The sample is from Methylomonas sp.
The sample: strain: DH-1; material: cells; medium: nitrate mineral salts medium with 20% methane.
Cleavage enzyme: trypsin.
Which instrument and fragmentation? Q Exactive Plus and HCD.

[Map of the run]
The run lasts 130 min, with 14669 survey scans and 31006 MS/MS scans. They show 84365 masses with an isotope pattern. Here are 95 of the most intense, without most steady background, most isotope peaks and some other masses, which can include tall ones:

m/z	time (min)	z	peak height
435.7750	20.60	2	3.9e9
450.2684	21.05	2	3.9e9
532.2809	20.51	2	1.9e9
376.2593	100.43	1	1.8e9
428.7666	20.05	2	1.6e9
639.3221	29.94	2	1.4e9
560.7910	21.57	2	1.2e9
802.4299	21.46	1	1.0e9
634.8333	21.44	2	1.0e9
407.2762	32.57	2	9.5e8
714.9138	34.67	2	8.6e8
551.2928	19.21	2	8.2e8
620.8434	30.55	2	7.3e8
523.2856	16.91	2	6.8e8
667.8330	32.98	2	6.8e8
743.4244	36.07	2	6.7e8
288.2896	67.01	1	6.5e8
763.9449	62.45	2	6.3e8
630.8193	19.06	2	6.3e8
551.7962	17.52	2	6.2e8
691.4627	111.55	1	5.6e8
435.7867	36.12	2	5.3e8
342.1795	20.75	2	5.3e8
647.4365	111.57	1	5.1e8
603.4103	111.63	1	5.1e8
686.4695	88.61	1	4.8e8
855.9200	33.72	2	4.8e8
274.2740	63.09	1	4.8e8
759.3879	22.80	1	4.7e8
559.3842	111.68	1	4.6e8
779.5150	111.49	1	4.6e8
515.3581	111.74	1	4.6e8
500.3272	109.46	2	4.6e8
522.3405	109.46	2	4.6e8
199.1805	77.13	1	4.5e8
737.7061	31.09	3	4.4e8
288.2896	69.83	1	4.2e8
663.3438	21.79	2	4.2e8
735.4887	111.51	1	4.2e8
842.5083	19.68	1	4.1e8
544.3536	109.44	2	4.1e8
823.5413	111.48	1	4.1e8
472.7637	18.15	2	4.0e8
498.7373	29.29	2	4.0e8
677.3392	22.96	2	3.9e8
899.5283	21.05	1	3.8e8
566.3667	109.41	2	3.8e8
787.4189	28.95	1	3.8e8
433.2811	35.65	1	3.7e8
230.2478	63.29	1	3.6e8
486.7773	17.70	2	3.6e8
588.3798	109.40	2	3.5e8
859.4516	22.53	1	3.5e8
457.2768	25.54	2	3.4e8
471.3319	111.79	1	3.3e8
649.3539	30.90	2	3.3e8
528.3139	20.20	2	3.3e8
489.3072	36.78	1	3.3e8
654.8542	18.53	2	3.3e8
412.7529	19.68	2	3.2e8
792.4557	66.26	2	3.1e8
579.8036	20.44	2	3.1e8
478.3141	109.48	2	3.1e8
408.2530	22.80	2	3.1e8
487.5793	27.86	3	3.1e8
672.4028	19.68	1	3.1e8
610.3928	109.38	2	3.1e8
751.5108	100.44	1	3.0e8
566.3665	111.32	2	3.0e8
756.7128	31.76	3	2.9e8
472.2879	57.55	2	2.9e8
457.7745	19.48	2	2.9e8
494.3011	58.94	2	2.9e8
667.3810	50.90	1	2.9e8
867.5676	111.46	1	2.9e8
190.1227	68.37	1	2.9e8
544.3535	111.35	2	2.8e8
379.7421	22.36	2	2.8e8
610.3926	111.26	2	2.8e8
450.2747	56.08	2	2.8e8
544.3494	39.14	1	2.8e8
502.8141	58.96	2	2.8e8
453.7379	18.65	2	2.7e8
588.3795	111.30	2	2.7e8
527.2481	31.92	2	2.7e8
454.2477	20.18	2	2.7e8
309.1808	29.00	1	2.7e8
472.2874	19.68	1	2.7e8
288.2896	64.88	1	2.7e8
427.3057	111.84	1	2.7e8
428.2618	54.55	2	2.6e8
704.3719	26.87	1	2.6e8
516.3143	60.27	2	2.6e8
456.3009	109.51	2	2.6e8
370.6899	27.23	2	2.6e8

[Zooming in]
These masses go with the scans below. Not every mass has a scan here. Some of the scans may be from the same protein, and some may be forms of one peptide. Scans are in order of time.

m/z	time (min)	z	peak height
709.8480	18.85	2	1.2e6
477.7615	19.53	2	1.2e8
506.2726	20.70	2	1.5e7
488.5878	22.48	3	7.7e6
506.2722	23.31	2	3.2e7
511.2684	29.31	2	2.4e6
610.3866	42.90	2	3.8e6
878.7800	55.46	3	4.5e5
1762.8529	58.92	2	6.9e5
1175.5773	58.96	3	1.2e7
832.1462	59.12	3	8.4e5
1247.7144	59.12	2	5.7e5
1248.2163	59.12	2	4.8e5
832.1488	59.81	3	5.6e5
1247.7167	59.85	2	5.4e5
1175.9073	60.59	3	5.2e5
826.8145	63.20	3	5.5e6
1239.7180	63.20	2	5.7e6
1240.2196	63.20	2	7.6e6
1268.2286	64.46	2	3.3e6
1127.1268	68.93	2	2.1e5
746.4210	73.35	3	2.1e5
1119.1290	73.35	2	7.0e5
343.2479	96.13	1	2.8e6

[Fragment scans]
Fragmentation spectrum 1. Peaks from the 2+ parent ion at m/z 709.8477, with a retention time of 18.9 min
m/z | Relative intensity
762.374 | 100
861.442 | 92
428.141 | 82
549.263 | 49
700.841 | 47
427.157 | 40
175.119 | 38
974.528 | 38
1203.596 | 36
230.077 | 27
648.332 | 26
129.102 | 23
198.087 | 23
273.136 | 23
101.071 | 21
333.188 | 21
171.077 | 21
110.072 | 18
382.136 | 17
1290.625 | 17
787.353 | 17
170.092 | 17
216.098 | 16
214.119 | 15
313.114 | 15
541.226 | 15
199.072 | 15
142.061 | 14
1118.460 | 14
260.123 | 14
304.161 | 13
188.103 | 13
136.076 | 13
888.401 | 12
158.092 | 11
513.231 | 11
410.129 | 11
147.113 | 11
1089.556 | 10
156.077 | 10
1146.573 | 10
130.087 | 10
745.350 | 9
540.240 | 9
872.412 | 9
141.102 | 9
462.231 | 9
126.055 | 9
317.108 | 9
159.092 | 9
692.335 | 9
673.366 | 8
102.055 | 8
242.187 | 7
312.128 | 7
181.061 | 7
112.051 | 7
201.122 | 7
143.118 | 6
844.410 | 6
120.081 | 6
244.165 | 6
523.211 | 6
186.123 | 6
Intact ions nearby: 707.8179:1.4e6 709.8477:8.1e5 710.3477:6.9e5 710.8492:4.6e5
Possible peptides:
1. QSGGDIVNVSESAR [0.99]
From: Roadblock/LAMTOR2 domain-containing protein (A1356_04650, A0A177PJ34, Methylomonas koyamae)
Fragment ions:
a1	101.071
immonium E	102.055
y1-NH3	158.092
y1	175.119
internal VN-CO	186.123
a2	188.103
b2-H2O	198.087
b2-NH3	199.072
internal VN	214.119
b2	216.098
internal GGD	230.077
b4-H2O	312.128
b4-NH3	313.114
internal SGGD	317.108
y3	333.188
b5-H2O	427.157
b5-NH3	428.141
y4	462.231
b6-H2O	540.240
b6-NH3	541.226
y5	549.263
y6	648.332
p-H2O²⁺	700.841
y7-NH3	745.350
y7	762.374
y8-NH3	844.410
y8	861.442
y9	974.528
y10	1089.556
y11	1146.573
y12	1203.596
y13	1290.625

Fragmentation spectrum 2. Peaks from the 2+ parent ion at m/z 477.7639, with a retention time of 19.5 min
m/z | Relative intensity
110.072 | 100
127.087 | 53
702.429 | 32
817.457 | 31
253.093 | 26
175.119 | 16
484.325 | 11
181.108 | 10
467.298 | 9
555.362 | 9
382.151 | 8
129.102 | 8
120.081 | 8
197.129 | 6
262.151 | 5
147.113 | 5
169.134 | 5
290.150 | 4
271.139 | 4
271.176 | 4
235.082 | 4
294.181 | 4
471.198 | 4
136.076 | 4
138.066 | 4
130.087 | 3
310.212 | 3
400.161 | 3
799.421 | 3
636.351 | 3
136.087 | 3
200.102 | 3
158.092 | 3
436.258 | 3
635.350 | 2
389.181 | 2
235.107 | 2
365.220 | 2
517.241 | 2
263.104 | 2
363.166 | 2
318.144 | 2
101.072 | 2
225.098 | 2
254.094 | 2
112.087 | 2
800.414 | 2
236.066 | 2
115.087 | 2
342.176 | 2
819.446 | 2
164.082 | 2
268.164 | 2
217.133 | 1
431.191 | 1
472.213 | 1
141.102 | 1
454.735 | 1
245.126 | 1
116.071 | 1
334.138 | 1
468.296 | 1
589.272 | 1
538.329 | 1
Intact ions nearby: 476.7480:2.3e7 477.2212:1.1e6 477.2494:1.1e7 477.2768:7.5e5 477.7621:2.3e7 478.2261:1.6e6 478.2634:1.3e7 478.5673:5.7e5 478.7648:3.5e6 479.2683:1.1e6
Possible peptides:
1. HDFAPVLR [0.90]
From: Na(+)-translocating NADH-quinone reductase subunit A (nqrA, A0A177NBG3, Methylomonas koyamae)
Fragment ions:
immonium H	110.072
immonium R-NH3	112.087
immonium F	120.081
y1-NH3	158.092
internal PV-CO	169.134
y1	175.119
internal PV	197.129
a2	225.098
b2-H2O	235.082
internal DF-CO	235.107
b2	253.093
internal DF	263.104
internal APV	268.164
y2-NH3	271.176
internal PVL	310.212
internal DFA	334.138
b3-H2O	382.151
b3	400.161
internal DFAP	431.191
y4-NH3	467.298
b4	471.198
y4	484.325
y5	555.362
y6	702.429
y7	817.457

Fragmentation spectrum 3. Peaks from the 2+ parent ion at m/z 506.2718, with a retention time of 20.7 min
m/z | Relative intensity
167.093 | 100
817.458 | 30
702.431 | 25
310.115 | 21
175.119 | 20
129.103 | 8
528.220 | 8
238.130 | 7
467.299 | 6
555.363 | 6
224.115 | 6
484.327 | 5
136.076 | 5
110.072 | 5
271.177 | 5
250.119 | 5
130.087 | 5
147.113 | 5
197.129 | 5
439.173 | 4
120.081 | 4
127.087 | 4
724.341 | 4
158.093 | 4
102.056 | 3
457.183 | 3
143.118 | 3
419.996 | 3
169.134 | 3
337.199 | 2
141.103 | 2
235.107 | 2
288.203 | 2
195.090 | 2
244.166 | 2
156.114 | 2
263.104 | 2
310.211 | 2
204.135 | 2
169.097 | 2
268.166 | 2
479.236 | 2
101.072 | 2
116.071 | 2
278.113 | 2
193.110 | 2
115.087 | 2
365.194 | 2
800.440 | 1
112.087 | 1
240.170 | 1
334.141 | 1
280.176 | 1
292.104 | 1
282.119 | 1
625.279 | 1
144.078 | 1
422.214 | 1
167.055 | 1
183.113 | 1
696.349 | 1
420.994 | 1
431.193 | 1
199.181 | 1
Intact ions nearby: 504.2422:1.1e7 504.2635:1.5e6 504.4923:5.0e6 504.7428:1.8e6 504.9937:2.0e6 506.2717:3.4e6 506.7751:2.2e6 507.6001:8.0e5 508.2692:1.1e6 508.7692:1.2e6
Relative to scan 2, this peptide measures about 57.02 Da heavier. The peaks in common include scan 2's y1, y4, y5, y6 and y7. Moved by the same mass: that scan's b2 to 310.115, b3 to 457.183, b4 to 528.220.
Possible peptides:
1. [+57.0215]-HDFAPVLR [0.55]
2. H[+57.0215]DFAPVLR [0.35]
The site of the modification is ambiguous.
From: Na(+)-translocating NADH-quinone reductase subunit A (nqrA, A0A177NBG3, Methylomonas koyamae)
Fragment ions, assuming the first:
immonium H	110.072
immonium R-NH3	112.087
immonium F	120.081
internal AP-CO	141.103
y1-NH3	158.093
a1	167.093
internal AP	169.097
internal PV-CO	169.134
y1	175.119
b1	195.090
internal PV	197.129
internal DF-CO	235.107
internal DF	263.104
internal APV	268.166
y2-NH3	271.177
a2	282.119
y2	288.203
b2-H2O	292.104
b2	310.115
internal PVL	310.211
internal DFA	334.141
internal DFAP	431.193
b3-H2O	439.173
b3	457.183
y4-NH3	467.299
y4	484.327
b4	528.220
y5	555.363
b5	625.279
a6	696.349
y6	702.431
b6	724.341
y7-NH3	800.440
y7	817.458

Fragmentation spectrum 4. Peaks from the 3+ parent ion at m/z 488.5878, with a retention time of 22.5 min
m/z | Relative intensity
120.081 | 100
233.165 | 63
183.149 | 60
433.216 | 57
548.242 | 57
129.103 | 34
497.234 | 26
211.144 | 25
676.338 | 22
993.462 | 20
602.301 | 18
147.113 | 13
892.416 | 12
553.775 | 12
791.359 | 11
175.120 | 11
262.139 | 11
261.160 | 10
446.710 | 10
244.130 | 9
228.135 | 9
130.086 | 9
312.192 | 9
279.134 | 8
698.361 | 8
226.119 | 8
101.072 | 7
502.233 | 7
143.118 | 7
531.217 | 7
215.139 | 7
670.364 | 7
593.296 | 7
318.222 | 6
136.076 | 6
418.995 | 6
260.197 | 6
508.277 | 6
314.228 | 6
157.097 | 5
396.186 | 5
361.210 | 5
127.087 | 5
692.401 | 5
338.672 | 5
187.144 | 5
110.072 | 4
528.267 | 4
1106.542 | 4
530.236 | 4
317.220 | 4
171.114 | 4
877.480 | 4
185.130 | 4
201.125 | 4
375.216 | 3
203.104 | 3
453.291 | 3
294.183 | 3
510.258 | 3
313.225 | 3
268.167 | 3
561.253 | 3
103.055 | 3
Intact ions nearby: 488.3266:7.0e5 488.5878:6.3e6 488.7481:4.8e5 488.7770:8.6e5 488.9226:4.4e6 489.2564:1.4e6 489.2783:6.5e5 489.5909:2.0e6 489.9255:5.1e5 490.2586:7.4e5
Possible peptides:
1. LFPLTTDKN[+0.9840]GSNR [0.99]
From: Na(+)-translocating NADH-quinone reductase subunit A (nqrA, A0A177NBG3, Methylomonas koyamae)
Fragment ions:
immonium F	120.081
y1	175.120
internal PL-CO	183.149
internal LT-CO	187.144
internal TT	203.104
internal PL	211.144
internal LT	215.139
a2	233.165
internal DK	244.130
b2	261.160
internal PLT-H2O	294.183
internal PLT	312.192
y6²⁺	338.672
y7²⁺	396.186
y4	433.216
y8²⁺	446.710
b4-H2O	453.291
y9²⁺	497.234
internal PLTTD	528.267
y5-H2O	530.236
y5-NH3	531.217
y5	548.242
y10²⁺	553.775
y11-H2O²⁺	593.296
y11²⁺	602.301
y6	676.338
y7	791.359
y8	892.416
y9	993.462
y10	1106.542

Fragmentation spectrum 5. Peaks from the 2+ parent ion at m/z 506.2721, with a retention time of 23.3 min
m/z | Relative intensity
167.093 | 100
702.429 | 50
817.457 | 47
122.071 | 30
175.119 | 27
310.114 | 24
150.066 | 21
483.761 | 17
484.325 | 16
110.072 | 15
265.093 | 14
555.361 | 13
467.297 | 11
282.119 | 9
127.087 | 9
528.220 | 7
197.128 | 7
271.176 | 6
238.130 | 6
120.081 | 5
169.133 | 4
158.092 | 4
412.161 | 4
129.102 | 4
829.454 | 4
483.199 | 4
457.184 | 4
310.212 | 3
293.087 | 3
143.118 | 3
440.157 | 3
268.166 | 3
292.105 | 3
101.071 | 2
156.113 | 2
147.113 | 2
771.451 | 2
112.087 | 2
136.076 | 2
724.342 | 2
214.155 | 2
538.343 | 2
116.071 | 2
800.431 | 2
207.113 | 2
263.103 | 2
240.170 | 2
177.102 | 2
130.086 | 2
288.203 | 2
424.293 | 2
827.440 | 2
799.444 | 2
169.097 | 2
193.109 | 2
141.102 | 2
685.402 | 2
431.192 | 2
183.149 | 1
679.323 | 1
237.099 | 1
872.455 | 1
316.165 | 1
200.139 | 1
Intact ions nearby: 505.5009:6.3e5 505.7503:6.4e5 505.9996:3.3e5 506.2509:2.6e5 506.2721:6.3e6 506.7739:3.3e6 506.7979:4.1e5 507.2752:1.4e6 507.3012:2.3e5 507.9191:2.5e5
Against scan 2, the neutral mass is about 57.02 Da heavier. The peaks in common include that scan's y1, y4, y5, y6 and y7. Shifted by that mass: that scan's b2 to 310.114, b3 to 457.184, b4 to 528.220.
Possible peptides:
1. [+57.0215]-HDFAPVLR [0.60]
2. H[+57.0215]DFAPVLR [0.25]
The site of the modification is ambiguous.
From: Na(+)-translocating NADH-quinone reductase subunit A (nqrA, A0A177NBG3, Methylomonas koyamae)
Fragment ions, assuming the first:
immonium H	110.072
immonium R-NH3	112.087
immonium F	120.081
internal AP-CO	141.102
y1-NH3	158.092
a1	167.093
internal AP	169.097
internal PV-CO	169.133
y1	175.119
internal PV	197.128
internal DF	263.103
internal APV	268.166
y2-NH3	271.176
a2	282.119
y2	288.203
b2-H2O	292.105
b2	310.114
internal PVL	310.212
internal FAP	316.165
internal DFAP	431.192
b3	457.184
y4-NH3	467.297
y4	484.325
b4	528.220
y5	555.361
y6-NH3	685.402
y6	702.429
b6	724.342
y7-H2O	799.444
y7-NH3	800.431
y7	817.457

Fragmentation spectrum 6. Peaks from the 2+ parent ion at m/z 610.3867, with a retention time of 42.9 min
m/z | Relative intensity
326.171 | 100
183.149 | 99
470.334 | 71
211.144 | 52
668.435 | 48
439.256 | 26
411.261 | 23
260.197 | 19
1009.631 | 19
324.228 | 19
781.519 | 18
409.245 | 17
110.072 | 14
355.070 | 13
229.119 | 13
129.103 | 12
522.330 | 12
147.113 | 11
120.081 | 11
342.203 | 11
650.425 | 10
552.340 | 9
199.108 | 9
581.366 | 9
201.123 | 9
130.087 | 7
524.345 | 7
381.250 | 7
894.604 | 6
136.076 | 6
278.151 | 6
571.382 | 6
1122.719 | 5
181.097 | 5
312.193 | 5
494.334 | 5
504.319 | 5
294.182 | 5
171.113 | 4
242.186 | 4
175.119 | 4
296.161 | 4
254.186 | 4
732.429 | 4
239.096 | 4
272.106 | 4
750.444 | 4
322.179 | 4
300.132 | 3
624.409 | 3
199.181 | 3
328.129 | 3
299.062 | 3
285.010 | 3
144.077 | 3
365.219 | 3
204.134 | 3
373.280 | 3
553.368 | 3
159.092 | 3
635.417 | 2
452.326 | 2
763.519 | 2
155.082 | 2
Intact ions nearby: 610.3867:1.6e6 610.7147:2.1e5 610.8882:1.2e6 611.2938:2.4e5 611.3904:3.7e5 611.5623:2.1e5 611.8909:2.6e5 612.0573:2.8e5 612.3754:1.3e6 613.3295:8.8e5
Possible peptides:
1. PLDILPTPLLK [0.99]
From: Na(+)-translocating NADH-quinone reductase subunit A (nqrA, A0A177NBG3, Methylomonas koyamae)
Fragment ions:
y1-H2O	129.103
y1-NH3	130.087
y1	147.113
internal PT-CO	171.113
internal PT-H2O	181.097
a2	183.149
internal PT	199.108
internal LD-CO	201.123
b2	211.144
internal LD	229.119
y2-H2O	242.186
y2	260.197
internal PTP-H2O	278.151
internal LPT-H2O	294.182
internal PTP	296.161
internal LPT	312.193
internal ILP	324.228
b3	326.171
internal LDI	342.203
y3	373.280
internal LPTP	409.245
a4	411.261
b4	439.256
y4-H2O	452.326
y4	470.334
internal PTPLL	522.330
a5	524.345
b5	552.340
y5-H2O	553.368
y5	571.382
y6-H2O	650.425
y6	668.435
b7-H2O	732.429
b7	750.444
y7	781.519
y8	894.604
y9	1009.631
y10	1122.719

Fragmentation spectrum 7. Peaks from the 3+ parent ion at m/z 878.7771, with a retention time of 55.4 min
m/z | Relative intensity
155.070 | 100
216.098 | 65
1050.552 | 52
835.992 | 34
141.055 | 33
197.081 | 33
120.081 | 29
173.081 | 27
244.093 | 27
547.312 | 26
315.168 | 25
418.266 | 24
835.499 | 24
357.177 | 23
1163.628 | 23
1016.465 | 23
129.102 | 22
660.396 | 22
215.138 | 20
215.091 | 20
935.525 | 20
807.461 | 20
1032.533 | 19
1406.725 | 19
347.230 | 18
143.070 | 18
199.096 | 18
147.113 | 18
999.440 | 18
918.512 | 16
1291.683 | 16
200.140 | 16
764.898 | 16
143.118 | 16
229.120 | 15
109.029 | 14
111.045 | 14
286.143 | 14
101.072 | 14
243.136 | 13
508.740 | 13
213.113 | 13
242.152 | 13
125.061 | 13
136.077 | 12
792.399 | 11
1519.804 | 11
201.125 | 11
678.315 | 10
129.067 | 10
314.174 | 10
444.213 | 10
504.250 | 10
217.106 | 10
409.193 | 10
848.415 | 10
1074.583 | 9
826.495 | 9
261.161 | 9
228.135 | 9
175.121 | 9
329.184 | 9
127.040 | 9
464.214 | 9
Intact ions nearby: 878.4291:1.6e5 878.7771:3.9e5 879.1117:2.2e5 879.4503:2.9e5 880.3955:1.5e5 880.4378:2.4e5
Possible peptides:
1. TNVETGNTQAVLDGALDQFIEASLK [0.99]
From: Peptide chain release factor 2 (prfB, A0ABY2CS95, Methylomonas methanica)
Fragment ions:
immonium Q	101.072
immonium F	120.081
y1-H2O	129.102
y1	147.113
y4-NH3²⁺	201.125
b2	216.098
internal GAL	242.152
internal DGA	244.093
internal LDG	286.143
internal IEA	314.174
b3	315.168
y3	347.230
internal LDQ	357.177
y4	418.266
b4	444.213
internal LDQF	504.250
y5	547.312
y6	660.396
y7	807.461
y8	935.525
b10-NH3	999.440
b10	1016.465
y9-H2O	1032.533
y9	1050.552
y10	1163.628
y12	1291.683
y13	1406.725
y14	1519.804

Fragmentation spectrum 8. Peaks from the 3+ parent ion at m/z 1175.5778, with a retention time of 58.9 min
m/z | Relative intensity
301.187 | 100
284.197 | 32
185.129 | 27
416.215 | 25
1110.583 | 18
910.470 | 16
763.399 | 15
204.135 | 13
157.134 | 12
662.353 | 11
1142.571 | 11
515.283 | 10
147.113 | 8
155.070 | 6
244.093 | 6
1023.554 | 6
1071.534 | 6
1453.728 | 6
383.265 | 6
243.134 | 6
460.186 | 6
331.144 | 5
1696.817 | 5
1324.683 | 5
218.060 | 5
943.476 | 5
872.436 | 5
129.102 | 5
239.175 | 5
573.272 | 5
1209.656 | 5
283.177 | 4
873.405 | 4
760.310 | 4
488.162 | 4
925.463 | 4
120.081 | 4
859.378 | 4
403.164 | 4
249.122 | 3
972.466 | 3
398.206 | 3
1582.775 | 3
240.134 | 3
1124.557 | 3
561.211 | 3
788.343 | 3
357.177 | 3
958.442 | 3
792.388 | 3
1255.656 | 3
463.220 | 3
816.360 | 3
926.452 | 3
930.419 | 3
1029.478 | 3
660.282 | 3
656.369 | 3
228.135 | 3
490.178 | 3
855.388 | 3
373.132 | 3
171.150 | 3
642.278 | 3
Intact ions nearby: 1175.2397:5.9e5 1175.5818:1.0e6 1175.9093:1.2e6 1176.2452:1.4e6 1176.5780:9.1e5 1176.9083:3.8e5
Possible peptides:
1. AIVVGDTDTAQALGC[+57.0215]LELNEEDVSLFTFVDPGK picked at isotope +1 [0.99]
From: Na(+)-translocating NADH-quinone reductase subunit A (nqrA, A0A177NBG3, Methylomonas koyamae)
Fragment ions:
immonium F	120.081
y1-H2O	129.102
y1	147.113
a2	157.134
b2	185.129
y2	204.135
internal GC[+57.0215]	218.060
internal LN	228.135
internal LE	243.134
internal NE	244.093
internal FT	249.122
y3-H2O	283.177
b3	284.197
y3	301.187
internal LGC[+57.0215]	331.144
internal ELN	357.177
b4	383.265
y4-H2O	398.206
internal C[+57.0215]LE	403.164
y4	416.215
internal GC[+57.0215]LE	460.186
internal TFVD	463.220
internal NEED	488.162
y5	515.283
b7	656.369
y6	662.353
y7	763.399
b9	872.436
y8	910.470
b10-H2O	925.463
b10	943.476
y9	1023.554
b11	1071.534
y10	1110.583
b12-H2O	1124.557
b12	1142.571
y11	1209.656
b13	1255.656
y12	1324.683
y13	1453.728
y14	1582.775
y15	1696.817

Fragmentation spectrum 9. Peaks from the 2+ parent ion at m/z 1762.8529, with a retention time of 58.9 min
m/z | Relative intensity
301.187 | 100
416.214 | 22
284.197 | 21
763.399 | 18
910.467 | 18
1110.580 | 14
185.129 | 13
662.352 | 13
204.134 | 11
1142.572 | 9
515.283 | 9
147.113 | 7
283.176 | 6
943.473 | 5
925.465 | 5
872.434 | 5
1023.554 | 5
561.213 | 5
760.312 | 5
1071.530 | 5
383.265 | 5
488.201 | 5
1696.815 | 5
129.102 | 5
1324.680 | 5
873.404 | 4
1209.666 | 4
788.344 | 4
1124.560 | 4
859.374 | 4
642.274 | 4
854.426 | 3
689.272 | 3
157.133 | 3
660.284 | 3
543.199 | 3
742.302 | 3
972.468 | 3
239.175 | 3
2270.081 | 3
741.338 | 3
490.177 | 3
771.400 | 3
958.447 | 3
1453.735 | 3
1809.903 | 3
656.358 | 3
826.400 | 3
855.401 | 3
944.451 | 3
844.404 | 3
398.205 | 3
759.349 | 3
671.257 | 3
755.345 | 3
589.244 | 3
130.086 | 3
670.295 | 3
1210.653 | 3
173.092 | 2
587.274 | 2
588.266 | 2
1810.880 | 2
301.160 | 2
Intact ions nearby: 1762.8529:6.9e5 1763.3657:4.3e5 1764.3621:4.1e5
Possible peptides:
1. AIVVGDTDTAQALGC[+57.0215]LELN[+0.9840]EEDVSLFTFVDPGK [0.85]
2. another sequence or form [0.15]
From: Na(+)-translocating NADH-quinone reductase subunit A (nqrA, A0A177NBG3, Methylomonas koyamae)
Fragment ions:
y1-H2O	129.102
y1-NH3	130.086
y1	147.113
a2	157.133
internal TA	173.092
b2	185.129
y2	204.134
y3-H2O	283.176
b3	284.197
y3	301.187
b4	383.265
y4-H2O	398.205
y4	416.214
y5	515.283
b7	656.358
y6	662.352
y7	763.399
b9-H2O	854.426
b9	872.434
y8	910.467
b10-H2O	925.465
b10	943.473
y9	1023.554
b11	1071.530
y10	1110.580
b12-H2O	1124.560
b12	1142.572
y11	1209.666
y12	1324.680
y13	1453.735
b17-H2O	1696.815
b18-H2O	1809.903
y16	1810.880
y20	2270.081

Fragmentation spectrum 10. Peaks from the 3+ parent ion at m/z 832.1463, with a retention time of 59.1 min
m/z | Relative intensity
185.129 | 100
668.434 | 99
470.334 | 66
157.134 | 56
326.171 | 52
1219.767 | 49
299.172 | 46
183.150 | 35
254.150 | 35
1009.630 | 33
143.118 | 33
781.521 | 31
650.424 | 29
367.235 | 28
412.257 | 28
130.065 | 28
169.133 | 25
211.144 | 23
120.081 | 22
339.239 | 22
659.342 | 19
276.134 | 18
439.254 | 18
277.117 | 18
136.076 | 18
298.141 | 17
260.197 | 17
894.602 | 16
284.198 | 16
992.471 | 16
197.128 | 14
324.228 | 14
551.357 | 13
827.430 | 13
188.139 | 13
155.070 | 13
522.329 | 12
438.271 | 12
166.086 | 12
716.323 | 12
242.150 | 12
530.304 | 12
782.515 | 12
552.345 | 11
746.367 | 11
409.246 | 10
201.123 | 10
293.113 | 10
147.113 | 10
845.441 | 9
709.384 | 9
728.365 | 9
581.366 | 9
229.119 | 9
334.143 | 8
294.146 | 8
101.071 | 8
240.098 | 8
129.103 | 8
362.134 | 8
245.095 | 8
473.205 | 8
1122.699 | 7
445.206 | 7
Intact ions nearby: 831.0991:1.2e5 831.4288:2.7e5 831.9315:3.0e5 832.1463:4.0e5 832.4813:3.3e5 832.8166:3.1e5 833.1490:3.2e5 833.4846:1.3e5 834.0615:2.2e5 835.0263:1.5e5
Relative to scan 6, the neutral mass is about 1274.66 Da heavier. The peaks in common include scan 6's y1, y2, y4, y6, y7, y8 and y9.
Possible peptides:
1. AIVPVGVYETVM[+15.9949]PLDILPTPLLK [0.98]
From: Na(+)-translocating NADH-quinone reductase subunit A (nqrA, A0A177NBG3, Methylomonas koyamae)
Fragment ions:
y1-H2O	129.103
immonium Y	136.076
y1	147.113
a2	157.134
internal VP-CO	169.133
internal PL-CO	183.150
b2	185.129
internal VP	197.128
internal TV	201.123
internal PL	211.144
internal LD	229.119
internal M[+15.9949]P	245.095
internal PVG	254.150
y2	260.197
b3	284.198
internal YE	293.113
internal ILP	324.228
internal PLD	326.171
internal LPTP	409.246
internal PLDI	439.254
y4	470.334
internal M[+15.9949]PLD	473.205
internal PTPLL	522.329
y6-H2O	650.424
y6	668.434
y7	781.521
y8	894.602
y9	1009.630
y11	1219.767

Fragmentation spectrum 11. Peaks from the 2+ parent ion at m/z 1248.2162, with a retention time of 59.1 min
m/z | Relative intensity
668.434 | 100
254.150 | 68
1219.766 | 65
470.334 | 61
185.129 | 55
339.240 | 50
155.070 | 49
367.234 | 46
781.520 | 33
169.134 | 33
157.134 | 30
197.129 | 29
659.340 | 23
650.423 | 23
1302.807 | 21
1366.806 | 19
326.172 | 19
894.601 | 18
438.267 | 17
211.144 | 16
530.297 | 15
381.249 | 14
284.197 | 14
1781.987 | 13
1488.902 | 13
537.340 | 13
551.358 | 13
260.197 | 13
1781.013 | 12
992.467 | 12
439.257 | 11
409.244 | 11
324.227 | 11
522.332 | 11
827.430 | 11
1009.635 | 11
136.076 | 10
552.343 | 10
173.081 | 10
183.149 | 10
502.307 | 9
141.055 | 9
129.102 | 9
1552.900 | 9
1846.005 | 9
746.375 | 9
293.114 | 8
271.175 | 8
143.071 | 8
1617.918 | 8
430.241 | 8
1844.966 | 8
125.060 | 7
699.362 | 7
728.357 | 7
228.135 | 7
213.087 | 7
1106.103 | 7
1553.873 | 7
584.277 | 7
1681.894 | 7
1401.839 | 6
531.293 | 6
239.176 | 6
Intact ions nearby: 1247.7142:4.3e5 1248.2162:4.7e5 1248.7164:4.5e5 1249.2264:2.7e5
Possible peptides:
1. AIVPVGVYETVM[+15.9949]PLDILPTPLLK picked at isotope +1 [0.99]
From: Na(+)-translocating NADH-quinone reductase subunit A (nqrA, A0A177NBG3, Methylomonas koyamae)
Fragment ions:
y1-H2O	129.102
immonium Y	136.076
a2	157.134
internal VP-CO	169.134
internal PL-CO	183.149
b2	185.129
internal VP	197.129
internal PL	211.144
internal PVG	254.150
y2	260.197
b3	284.197
internal YE	293.114
internal ILP	324.227
internal PLD	326.172
b4	381.249
internal LPTP	409.244
internal PLDI	439.257
y4	470.334
internal PTPLL	522.332
b6	537.340
internal PLDIL	552.343
y6-H2O	650.423
y6	668.434
y7	781.520
y8	894.601
y9	1009.635
y11	1219.766
y12-CH4SO	1302.807
y12	1366.806

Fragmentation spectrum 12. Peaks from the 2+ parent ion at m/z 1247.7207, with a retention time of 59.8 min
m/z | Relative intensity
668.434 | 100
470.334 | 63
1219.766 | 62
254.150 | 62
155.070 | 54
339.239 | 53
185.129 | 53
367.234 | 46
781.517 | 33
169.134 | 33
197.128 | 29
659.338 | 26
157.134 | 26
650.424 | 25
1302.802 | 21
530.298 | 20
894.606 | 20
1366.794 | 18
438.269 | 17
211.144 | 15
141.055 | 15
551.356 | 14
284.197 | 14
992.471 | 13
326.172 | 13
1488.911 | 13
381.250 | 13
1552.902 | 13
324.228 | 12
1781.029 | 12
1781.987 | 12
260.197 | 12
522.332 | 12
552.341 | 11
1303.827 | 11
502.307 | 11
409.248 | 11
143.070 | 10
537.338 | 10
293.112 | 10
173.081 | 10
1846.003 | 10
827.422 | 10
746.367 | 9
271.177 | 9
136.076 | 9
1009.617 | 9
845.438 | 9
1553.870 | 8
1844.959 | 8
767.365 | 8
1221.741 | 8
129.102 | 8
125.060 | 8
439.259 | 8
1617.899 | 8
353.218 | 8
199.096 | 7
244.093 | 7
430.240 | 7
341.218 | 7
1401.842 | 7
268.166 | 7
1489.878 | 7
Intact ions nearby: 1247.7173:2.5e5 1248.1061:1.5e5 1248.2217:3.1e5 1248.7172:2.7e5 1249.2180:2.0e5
The same neutral mass as scan 10, in a different charge state. The peaks in common include that scan's b2, b3, y2, y4, y6, y7, y8 and y11.
Possible peptides:
1. AIVPVGVYETVM[+15.9949]PLDILPTPLLK [0.99]
From: Na(+)-translocating NADH-quinone reductase subunit A (nqrA, A0A177NBG3, Methylomonas koyamae)
Fragment ions:
y1-H2O	129.102
immonium Y	136.076
a2	157.134
b2	185.129
internal PVG	254.150
y2	260.197
b3	284.197
internal ILP	324.228
internal PLD	326.172
internal VPVG	353.218
b4	381.250
internal PLDI	439.259
y4	470.334
internal PTPLL	522.332
b6	537.338
internal PLDIL	552.341
y6-H2O	650.424
y6	668.434
y7	781.517
y8	894.606
y11	1219.766
y12-CH4SO	1302.802
y12	1366.794

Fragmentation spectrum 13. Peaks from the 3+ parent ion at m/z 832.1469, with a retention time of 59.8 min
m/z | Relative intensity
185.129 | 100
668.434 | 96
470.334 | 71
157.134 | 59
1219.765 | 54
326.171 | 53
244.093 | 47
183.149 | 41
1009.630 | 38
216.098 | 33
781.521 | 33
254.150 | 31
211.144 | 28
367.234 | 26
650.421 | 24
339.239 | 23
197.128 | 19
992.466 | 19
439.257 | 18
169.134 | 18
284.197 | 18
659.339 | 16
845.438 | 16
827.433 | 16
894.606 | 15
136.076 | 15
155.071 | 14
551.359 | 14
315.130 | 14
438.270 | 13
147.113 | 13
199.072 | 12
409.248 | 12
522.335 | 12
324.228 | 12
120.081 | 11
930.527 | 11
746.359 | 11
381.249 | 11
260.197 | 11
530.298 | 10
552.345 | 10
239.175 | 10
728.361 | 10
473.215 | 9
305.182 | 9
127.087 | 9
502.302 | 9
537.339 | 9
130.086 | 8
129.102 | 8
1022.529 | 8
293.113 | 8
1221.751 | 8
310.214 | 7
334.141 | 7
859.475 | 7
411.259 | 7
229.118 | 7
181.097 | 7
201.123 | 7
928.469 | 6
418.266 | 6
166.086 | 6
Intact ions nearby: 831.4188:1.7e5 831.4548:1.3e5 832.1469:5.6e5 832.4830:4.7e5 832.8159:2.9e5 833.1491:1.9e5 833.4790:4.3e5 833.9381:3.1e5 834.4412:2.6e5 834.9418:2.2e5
The same precursor as scan 10. Recurring here: scan 10's y1, y2, y4, y6, y7, y8, y9 and y11.
Possible peptides:
1. AIVPVGVYETVM[+15.9949]PLDILPTPLLK [0.99]
From: Na(+)-translocating NADH-quinone reductase subunit A (nqrA, A0A177NBG3, Methylomonas koyamae)
Fragment ions:
y1-H2O	129.102
y1-NH3	130.086
immonium Y	136.076
y1	147.113
a2	157.134
internal VP-CO	169.134
internal PL-CO	183.149
b2	185.129
internal VP	197.128
internal TV	201.123
internal PL	211.144
internal LD	229.118
internal PVG	254.150
y2	260.197
b3	284.197
internal YE	293.113
internal IVP	310.214
internal ILP	324.228
internal PLD	326.171
b4	381.249
internal PLDI	439.257
y4	470.334
b6	537.339
y6-H2O	650.421
y6	668.434
y7	781.521
y8	894.606
y9	1009.630
y11	1219.765

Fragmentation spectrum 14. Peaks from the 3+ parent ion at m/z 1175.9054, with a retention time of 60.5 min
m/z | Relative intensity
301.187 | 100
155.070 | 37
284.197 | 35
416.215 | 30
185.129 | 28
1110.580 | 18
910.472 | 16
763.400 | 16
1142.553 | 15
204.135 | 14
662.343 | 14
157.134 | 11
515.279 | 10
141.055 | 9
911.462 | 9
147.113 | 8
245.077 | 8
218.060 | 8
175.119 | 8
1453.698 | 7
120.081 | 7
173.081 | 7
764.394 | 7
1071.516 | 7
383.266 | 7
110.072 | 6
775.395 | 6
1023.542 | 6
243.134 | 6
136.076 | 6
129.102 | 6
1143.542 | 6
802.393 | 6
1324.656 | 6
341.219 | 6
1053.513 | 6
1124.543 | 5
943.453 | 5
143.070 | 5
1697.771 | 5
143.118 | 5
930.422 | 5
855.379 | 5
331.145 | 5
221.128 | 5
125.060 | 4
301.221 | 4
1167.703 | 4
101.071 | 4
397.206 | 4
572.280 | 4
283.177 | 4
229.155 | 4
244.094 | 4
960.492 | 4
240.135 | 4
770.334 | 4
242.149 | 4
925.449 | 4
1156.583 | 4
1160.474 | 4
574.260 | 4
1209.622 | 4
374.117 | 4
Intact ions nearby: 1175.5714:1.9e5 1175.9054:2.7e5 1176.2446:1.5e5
Possible peptides:
1. AIVVGDTDTAQALGC[+57.0215]LELN[+0.9840]EEDVSLFTFVDPGK picked at isotope +1 [0.85]
2. another sequence or form [0.15]
From: Na(+)-translocating NADH-quinone reductase subunit A (nqrA, A0A177NBG3, Methylomonas koyamae)
Fragment ions:
immonium Q	101.071
immonium F	120.081
y1-H2O	129.102
y1	147.113
a2	157.134
b2	185.129
y2	204.135
internal GC[+57.0215]	218.060
internal ALG	242.149
internal LE	243.134
internal N[+0.9840]E	245.077
y3-H2O	283.177
b3	284.197
y3	301.187
internal LGC[+57.0215]	331.145
internal N[+0.9840]EE	374.117
b4	383.266
y4	416.215
y5	515.279
y6	662.343
y7	763.400
y8	910.472
b10-H2O	925.449
y9	1023.542
b11-H2O	1053.513
b11	1071.516
y10	1110.580
b12-H2O	1124.543
b12	1142.553
y12	1324.656
y13	1453.698
y15	1697.771

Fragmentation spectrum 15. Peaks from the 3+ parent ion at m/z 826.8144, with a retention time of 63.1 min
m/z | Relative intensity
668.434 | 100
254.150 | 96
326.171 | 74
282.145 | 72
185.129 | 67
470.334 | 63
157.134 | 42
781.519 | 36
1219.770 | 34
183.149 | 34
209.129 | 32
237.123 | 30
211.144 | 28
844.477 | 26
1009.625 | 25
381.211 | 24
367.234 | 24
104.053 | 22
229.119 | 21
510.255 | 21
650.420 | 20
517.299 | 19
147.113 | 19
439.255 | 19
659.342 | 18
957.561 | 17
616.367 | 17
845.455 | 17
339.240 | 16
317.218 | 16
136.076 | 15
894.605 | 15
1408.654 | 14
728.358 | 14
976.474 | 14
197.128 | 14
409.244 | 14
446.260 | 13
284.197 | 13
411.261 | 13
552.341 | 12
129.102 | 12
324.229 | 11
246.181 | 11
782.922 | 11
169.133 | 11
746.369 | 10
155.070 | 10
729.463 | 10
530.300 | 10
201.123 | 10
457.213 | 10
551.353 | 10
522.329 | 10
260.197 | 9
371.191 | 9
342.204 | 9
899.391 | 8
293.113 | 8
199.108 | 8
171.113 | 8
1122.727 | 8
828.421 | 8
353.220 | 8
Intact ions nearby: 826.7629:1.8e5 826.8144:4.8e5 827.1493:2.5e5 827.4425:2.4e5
Compared with scan 10, the neutral mass is about 16.00 Da lighter. Shared peaks include scan 10's y1, y2, y4, y6, y7, y8, y9 and y11.
Possible peptides:
1. AIVPVGVYETVMPLDILPTPLLK [0.99]
From: Na(+)-translocating NADH-quinone reductase subunit A (nqrA, A0A177NBG3, Methylomonas koyamae)
Fragment ions:
immonium M	104.053
y1-H2O	129.102
immonium Y	136.076
y1	147.113
a2	157.134
b2	185.129
internal PVG	254.150
y2	260.197
b3	284.197
internal ILP	324.229
internal PLD	326.171
internal LDI	342.204
internal VPVG	353.220
internal LPTP	409.244
internal PLDI	439.255
internal MPLD	457.213
y4	470.334
internal PTPLL	522.329
internal PLDIL	552.341
y6-H2O	650.420
y6	668.434
y7	781.519
y8	894.605
y9	1009.625
y11	1219.770

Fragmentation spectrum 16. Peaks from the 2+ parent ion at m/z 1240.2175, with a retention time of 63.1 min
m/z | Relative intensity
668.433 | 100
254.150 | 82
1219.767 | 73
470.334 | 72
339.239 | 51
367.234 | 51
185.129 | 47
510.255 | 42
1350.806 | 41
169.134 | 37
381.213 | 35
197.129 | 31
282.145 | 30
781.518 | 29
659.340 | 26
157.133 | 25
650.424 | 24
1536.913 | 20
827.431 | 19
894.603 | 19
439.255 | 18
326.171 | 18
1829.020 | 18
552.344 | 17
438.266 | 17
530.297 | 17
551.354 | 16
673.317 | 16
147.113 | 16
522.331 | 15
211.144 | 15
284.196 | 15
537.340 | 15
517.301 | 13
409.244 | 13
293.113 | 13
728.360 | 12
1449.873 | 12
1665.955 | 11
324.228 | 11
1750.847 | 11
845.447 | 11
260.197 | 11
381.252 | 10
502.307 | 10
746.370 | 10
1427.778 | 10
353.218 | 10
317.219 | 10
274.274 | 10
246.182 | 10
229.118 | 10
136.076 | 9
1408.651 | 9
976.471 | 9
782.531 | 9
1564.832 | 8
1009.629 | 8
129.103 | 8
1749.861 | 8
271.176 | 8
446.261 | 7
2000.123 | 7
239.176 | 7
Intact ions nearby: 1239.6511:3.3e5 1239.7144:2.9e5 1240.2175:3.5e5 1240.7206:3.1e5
Possible peptides:
1. AIVPVGVYETVMPLDILPTPLLK picked at isotope +1 [0.99]
From: Na(+)-translocating NADH-quinone reductase subunit A (nqrA, A0A177NBG3, Methylomonas koyamae)
Fragment ions:
y1-H2O	129.103
immonium Y	136.076
y1	147.113
a2	157.133
b2	185.129
internal PVG	254.150
y2	260.197
b3	284.196
internal ILP	324.228
internal PLD	326.171
internal VPVG	353.218
b4	381.252
internal LPTP	409.244
internal PLDI	439.255
y4	470.334
internal PTPLL	522.331
b6	537.340
y6-H2O	650.424
y6	668.433
y7	781.518
y8	894.603
y9	1009.629
y11	1219.767
y12	1350.806
y13	1449.873

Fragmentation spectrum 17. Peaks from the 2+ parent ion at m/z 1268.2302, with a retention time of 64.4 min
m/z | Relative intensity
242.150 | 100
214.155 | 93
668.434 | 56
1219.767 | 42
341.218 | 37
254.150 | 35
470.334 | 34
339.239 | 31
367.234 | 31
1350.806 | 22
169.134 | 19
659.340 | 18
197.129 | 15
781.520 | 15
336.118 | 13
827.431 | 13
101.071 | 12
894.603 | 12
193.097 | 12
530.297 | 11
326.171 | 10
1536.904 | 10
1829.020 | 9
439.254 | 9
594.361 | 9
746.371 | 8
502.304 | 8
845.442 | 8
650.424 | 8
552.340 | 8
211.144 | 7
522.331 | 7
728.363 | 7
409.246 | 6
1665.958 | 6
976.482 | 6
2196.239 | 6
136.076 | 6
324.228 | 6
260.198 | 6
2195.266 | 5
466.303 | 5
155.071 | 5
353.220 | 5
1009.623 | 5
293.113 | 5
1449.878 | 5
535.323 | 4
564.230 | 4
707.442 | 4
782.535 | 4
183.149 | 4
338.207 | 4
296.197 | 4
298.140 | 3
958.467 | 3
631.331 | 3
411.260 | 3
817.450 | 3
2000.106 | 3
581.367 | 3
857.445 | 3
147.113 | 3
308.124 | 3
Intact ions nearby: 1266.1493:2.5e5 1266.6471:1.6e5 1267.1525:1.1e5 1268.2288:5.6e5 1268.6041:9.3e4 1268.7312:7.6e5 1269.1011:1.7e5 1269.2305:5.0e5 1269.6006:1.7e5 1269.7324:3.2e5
Against scan 15, this peptide measures about 57.02 Da heavier. Recurring here: that scan's y1, y2, y4, y6, y7, y8, y9 and y11. Moved by the same mass: scan 15's b2 to 242.150, b3 to 341.218.
Possible peptides:
1. [+57.0215]-AIVPVGVYETVMPLDILPTPLLK [0.70]
2. another sequence or form [0.30]
From: Na(+)-translocating NADH-quinone reductase subunit A (nqrA, A0A177NBG3, Methylomonas koyamae), if the peptide is right
Fragment ions:
a1	101.071
immonium Y	136.076
y1	147.113
internal VP-CO	169.134
internal PL-CO	183.149
internal VP	197.129
internal PL	211.144
a2	214.155
b2	242.150
internal PVG	254.150
y2	260.198
internal YE	293.113
internal VPV	296.197
internal ILP	324.228
internal PLD	326.171
b3	341.218
internal VPVG	353.220
internal LPTP	409.246
internal PLDI	439.254
y4	470.334
internal PTPLL	522.331
internal PLDIL	552.340
b6	594.361
y6-H2O	650.424
y6	668.434
y7	781.520
y8	894.603
y9	1009.623
y11	1219.767
y12	1350.806
y13	1449.878

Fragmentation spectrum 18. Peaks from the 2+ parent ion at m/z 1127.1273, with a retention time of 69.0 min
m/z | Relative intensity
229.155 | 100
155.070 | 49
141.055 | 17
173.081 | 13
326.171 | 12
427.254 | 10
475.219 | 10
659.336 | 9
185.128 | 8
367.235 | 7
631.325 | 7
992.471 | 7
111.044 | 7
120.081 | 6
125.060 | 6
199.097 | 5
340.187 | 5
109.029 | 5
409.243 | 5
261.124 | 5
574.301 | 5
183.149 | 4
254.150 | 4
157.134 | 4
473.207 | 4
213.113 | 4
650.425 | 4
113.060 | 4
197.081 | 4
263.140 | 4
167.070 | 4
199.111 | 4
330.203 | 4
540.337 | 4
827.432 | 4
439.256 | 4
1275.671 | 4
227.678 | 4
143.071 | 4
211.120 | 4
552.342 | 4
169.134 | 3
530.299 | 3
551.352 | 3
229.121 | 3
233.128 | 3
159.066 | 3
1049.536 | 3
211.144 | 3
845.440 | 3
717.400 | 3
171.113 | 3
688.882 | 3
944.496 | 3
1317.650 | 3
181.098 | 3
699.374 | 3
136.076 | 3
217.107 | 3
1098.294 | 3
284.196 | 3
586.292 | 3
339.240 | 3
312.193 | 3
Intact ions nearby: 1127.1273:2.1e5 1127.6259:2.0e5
Compared with scan 10, the neutral mass is about 241.18 Da lighter. Recurring here: that scan's b2 and b3. Moved by the same mass: that scan's y4 to 229.155 (y2 here), y6 to 427.254 (y4 here), y7 to 540.337 (y5 here).
Possible peptides:
1. AIVPVGVYETVM[+15.9949]PLDILPTPL [0.80]
2. another sequence or form [0.20]
From: Na(+)-translocating NADH-quinone reductase subunit A (nqrA, A0A177NBG3, Methylomonas koyamae), if the peptide is right
Fragment ions:
immonium Y	136.076
a2	157.134
b2	185.128
y2-H2O	211.144
y2	229.155
internal PVG	254.150
b3	284.196
y3-H2O	312.193
internal PLD	326.171
y3	330.203
y4-H2O	409.243
y4	427.254
internal PLDI	439.256
internal M[+15.9949]PLD	473.207
y5	540.337
internal PLDIL	552.342
b12	1275.671

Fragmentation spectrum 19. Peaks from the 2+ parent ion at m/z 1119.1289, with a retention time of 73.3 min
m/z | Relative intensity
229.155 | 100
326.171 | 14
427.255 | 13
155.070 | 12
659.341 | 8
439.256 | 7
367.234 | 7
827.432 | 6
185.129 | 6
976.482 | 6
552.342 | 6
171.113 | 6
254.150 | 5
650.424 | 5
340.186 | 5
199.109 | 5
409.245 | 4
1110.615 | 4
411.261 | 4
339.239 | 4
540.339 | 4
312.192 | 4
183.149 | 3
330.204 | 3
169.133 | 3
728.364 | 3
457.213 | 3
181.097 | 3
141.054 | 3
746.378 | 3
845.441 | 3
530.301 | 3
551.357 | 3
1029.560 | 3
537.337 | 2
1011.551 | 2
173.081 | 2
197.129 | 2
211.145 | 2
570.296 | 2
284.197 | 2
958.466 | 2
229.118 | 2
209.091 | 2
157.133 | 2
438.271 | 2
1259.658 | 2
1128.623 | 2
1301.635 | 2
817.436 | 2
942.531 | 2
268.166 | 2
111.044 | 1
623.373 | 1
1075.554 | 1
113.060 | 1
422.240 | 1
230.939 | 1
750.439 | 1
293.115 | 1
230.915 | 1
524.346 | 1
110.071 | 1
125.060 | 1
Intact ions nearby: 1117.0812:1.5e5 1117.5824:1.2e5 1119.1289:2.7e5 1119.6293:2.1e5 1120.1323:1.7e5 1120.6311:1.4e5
Compared with scan 15, the neutral mass is about 241.18 Da lighter. The peaks in common include that scan's b2 and b3. Shifted by that mass: that scan's y4 to 229.155 (y2 here), y6 to 427.255 (y4 here), y7 to 540.339 (y5 here).
Possible peptides:
1. AIVPVGVYETVMPLDILPTPL [0.99]
From: Na(+)-translocating NADH-quinone reductase subunit A (nqrA, A0A177NBG3, Methylomonas koyamae)
Fragment ions:
a2	157.133
internal VP-CO	169.133
internal PT-CO	171.113
internal PT-H2O	181.097
b2	185.129
internal VP	197.129
internal PT	199.109
y2-H2O	211.145
internal LD	229.118
y2	229.155
internal PVG	254.150
b3	284.197
internal YE	293.115
y3-H2O	312.192
internal PLD	326.171
y3	330.204
y4-H2O	409.245
y4	427.255
internal PLDI	439.256
internal MPLD	457.213
b6	537.337
y5	540.339
internal PLDIL	552.342
y7-H2O	750.439
b10-H2O	1011.551
b10	1029.560
p-NH3²⁺	1110.615
b11	1128.623
b12	1259.658

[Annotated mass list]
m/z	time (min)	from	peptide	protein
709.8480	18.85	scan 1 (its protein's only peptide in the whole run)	QSGGDIVNVSESAR	Roadblock/LAMTOR2 domain-containing protein (A0A177PJ34) (rests on one peptide)
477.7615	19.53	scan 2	HDFAPVLR	nqrA
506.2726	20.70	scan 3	[+57.0215]-HDFAPVLR (site uncertain)	nqrA
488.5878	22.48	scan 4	LFPLTTDKN[+0.9840]GSNR	nqrA
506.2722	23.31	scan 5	[+57.0215]-HDFAPVLR (site uncertain)	nqrA
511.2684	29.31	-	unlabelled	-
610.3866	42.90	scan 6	PLDILPTPLLK	nqrA
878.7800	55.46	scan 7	TNVETGNTQAVLDGALDQFIEASLK	prfB
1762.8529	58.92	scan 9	AIVVGDTDTAQALGC[+57.0215]LELN[+0.9840]EEDVSLFTFVDPGK	nqrA
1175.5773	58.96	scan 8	AIVVGDTDTAQALGC[+57.0215]LELNEEDVSLFTFVDPGK picked at isotope +1	nqrA
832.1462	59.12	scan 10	AIVPVGVYETVM[+15.9949]PLDILPTPLLK	nqrA
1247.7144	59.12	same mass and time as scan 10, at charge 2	AIVPVGVYETVM[+15.9949]PLDILPTPLLK	nqrA
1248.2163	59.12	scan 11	AIVPVGVYETVM[+15.9949]PLDILPTPLLK picked at isotope +1	nqrA
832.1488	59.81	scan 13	AIVPVGVYETVM[+15.9949]PLDILPTPLLK	nqrA
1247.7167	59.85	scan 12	AIVPVGVYETVM[+15.9949]PLDILPTPLLK	nqrA
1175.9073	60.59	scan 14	AIVVGDTDTAQALGC[+57.0215]LELN[+0.9840]EEDVSLFTFVDPGK picked at isotope +1	nqrA
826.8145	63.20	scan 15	AIVPVGVYETVMPLDILPTPLLK	nqrA
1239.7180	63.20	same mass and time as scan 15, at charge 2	AIVPVGVYETVMPLDILPTPLLK	nqrA
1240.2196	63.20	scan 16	AIVPVGVYETVMPLDILPTPLLK picked at isotope +1	nqrA
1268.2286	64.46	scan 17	[+57.0215]-AIVPVGVYETVMPLDILPTPLLK (uncertain)	nqrA, if the peptide is right
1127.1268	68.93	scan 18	AIVPVGVYETVM[+15.9949]PLDILPTPL (uncertain)	nqrA, if the peptide is right
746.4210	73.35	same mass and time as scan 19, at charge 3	AIVPVGVYETVMPLDILPTPL	nqrA
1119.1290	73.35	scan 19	AIVPVGVYETVMPLDILPTPL	nqrA
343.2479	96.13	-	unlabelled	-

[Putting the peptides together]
- Scans 2, 3, 4, 5, 6, 8, 9, 10, 11, 12, 13, 14, 15, 16 and 19: 6 peptides of Na(+)-translocating NADH-quinone reductase subunit A (nqrA, A0A177NBG3, Methylomonas koyamae). These scans cover residues 361-437 of its 447 residues. Scans 17 and 18 may belong here too.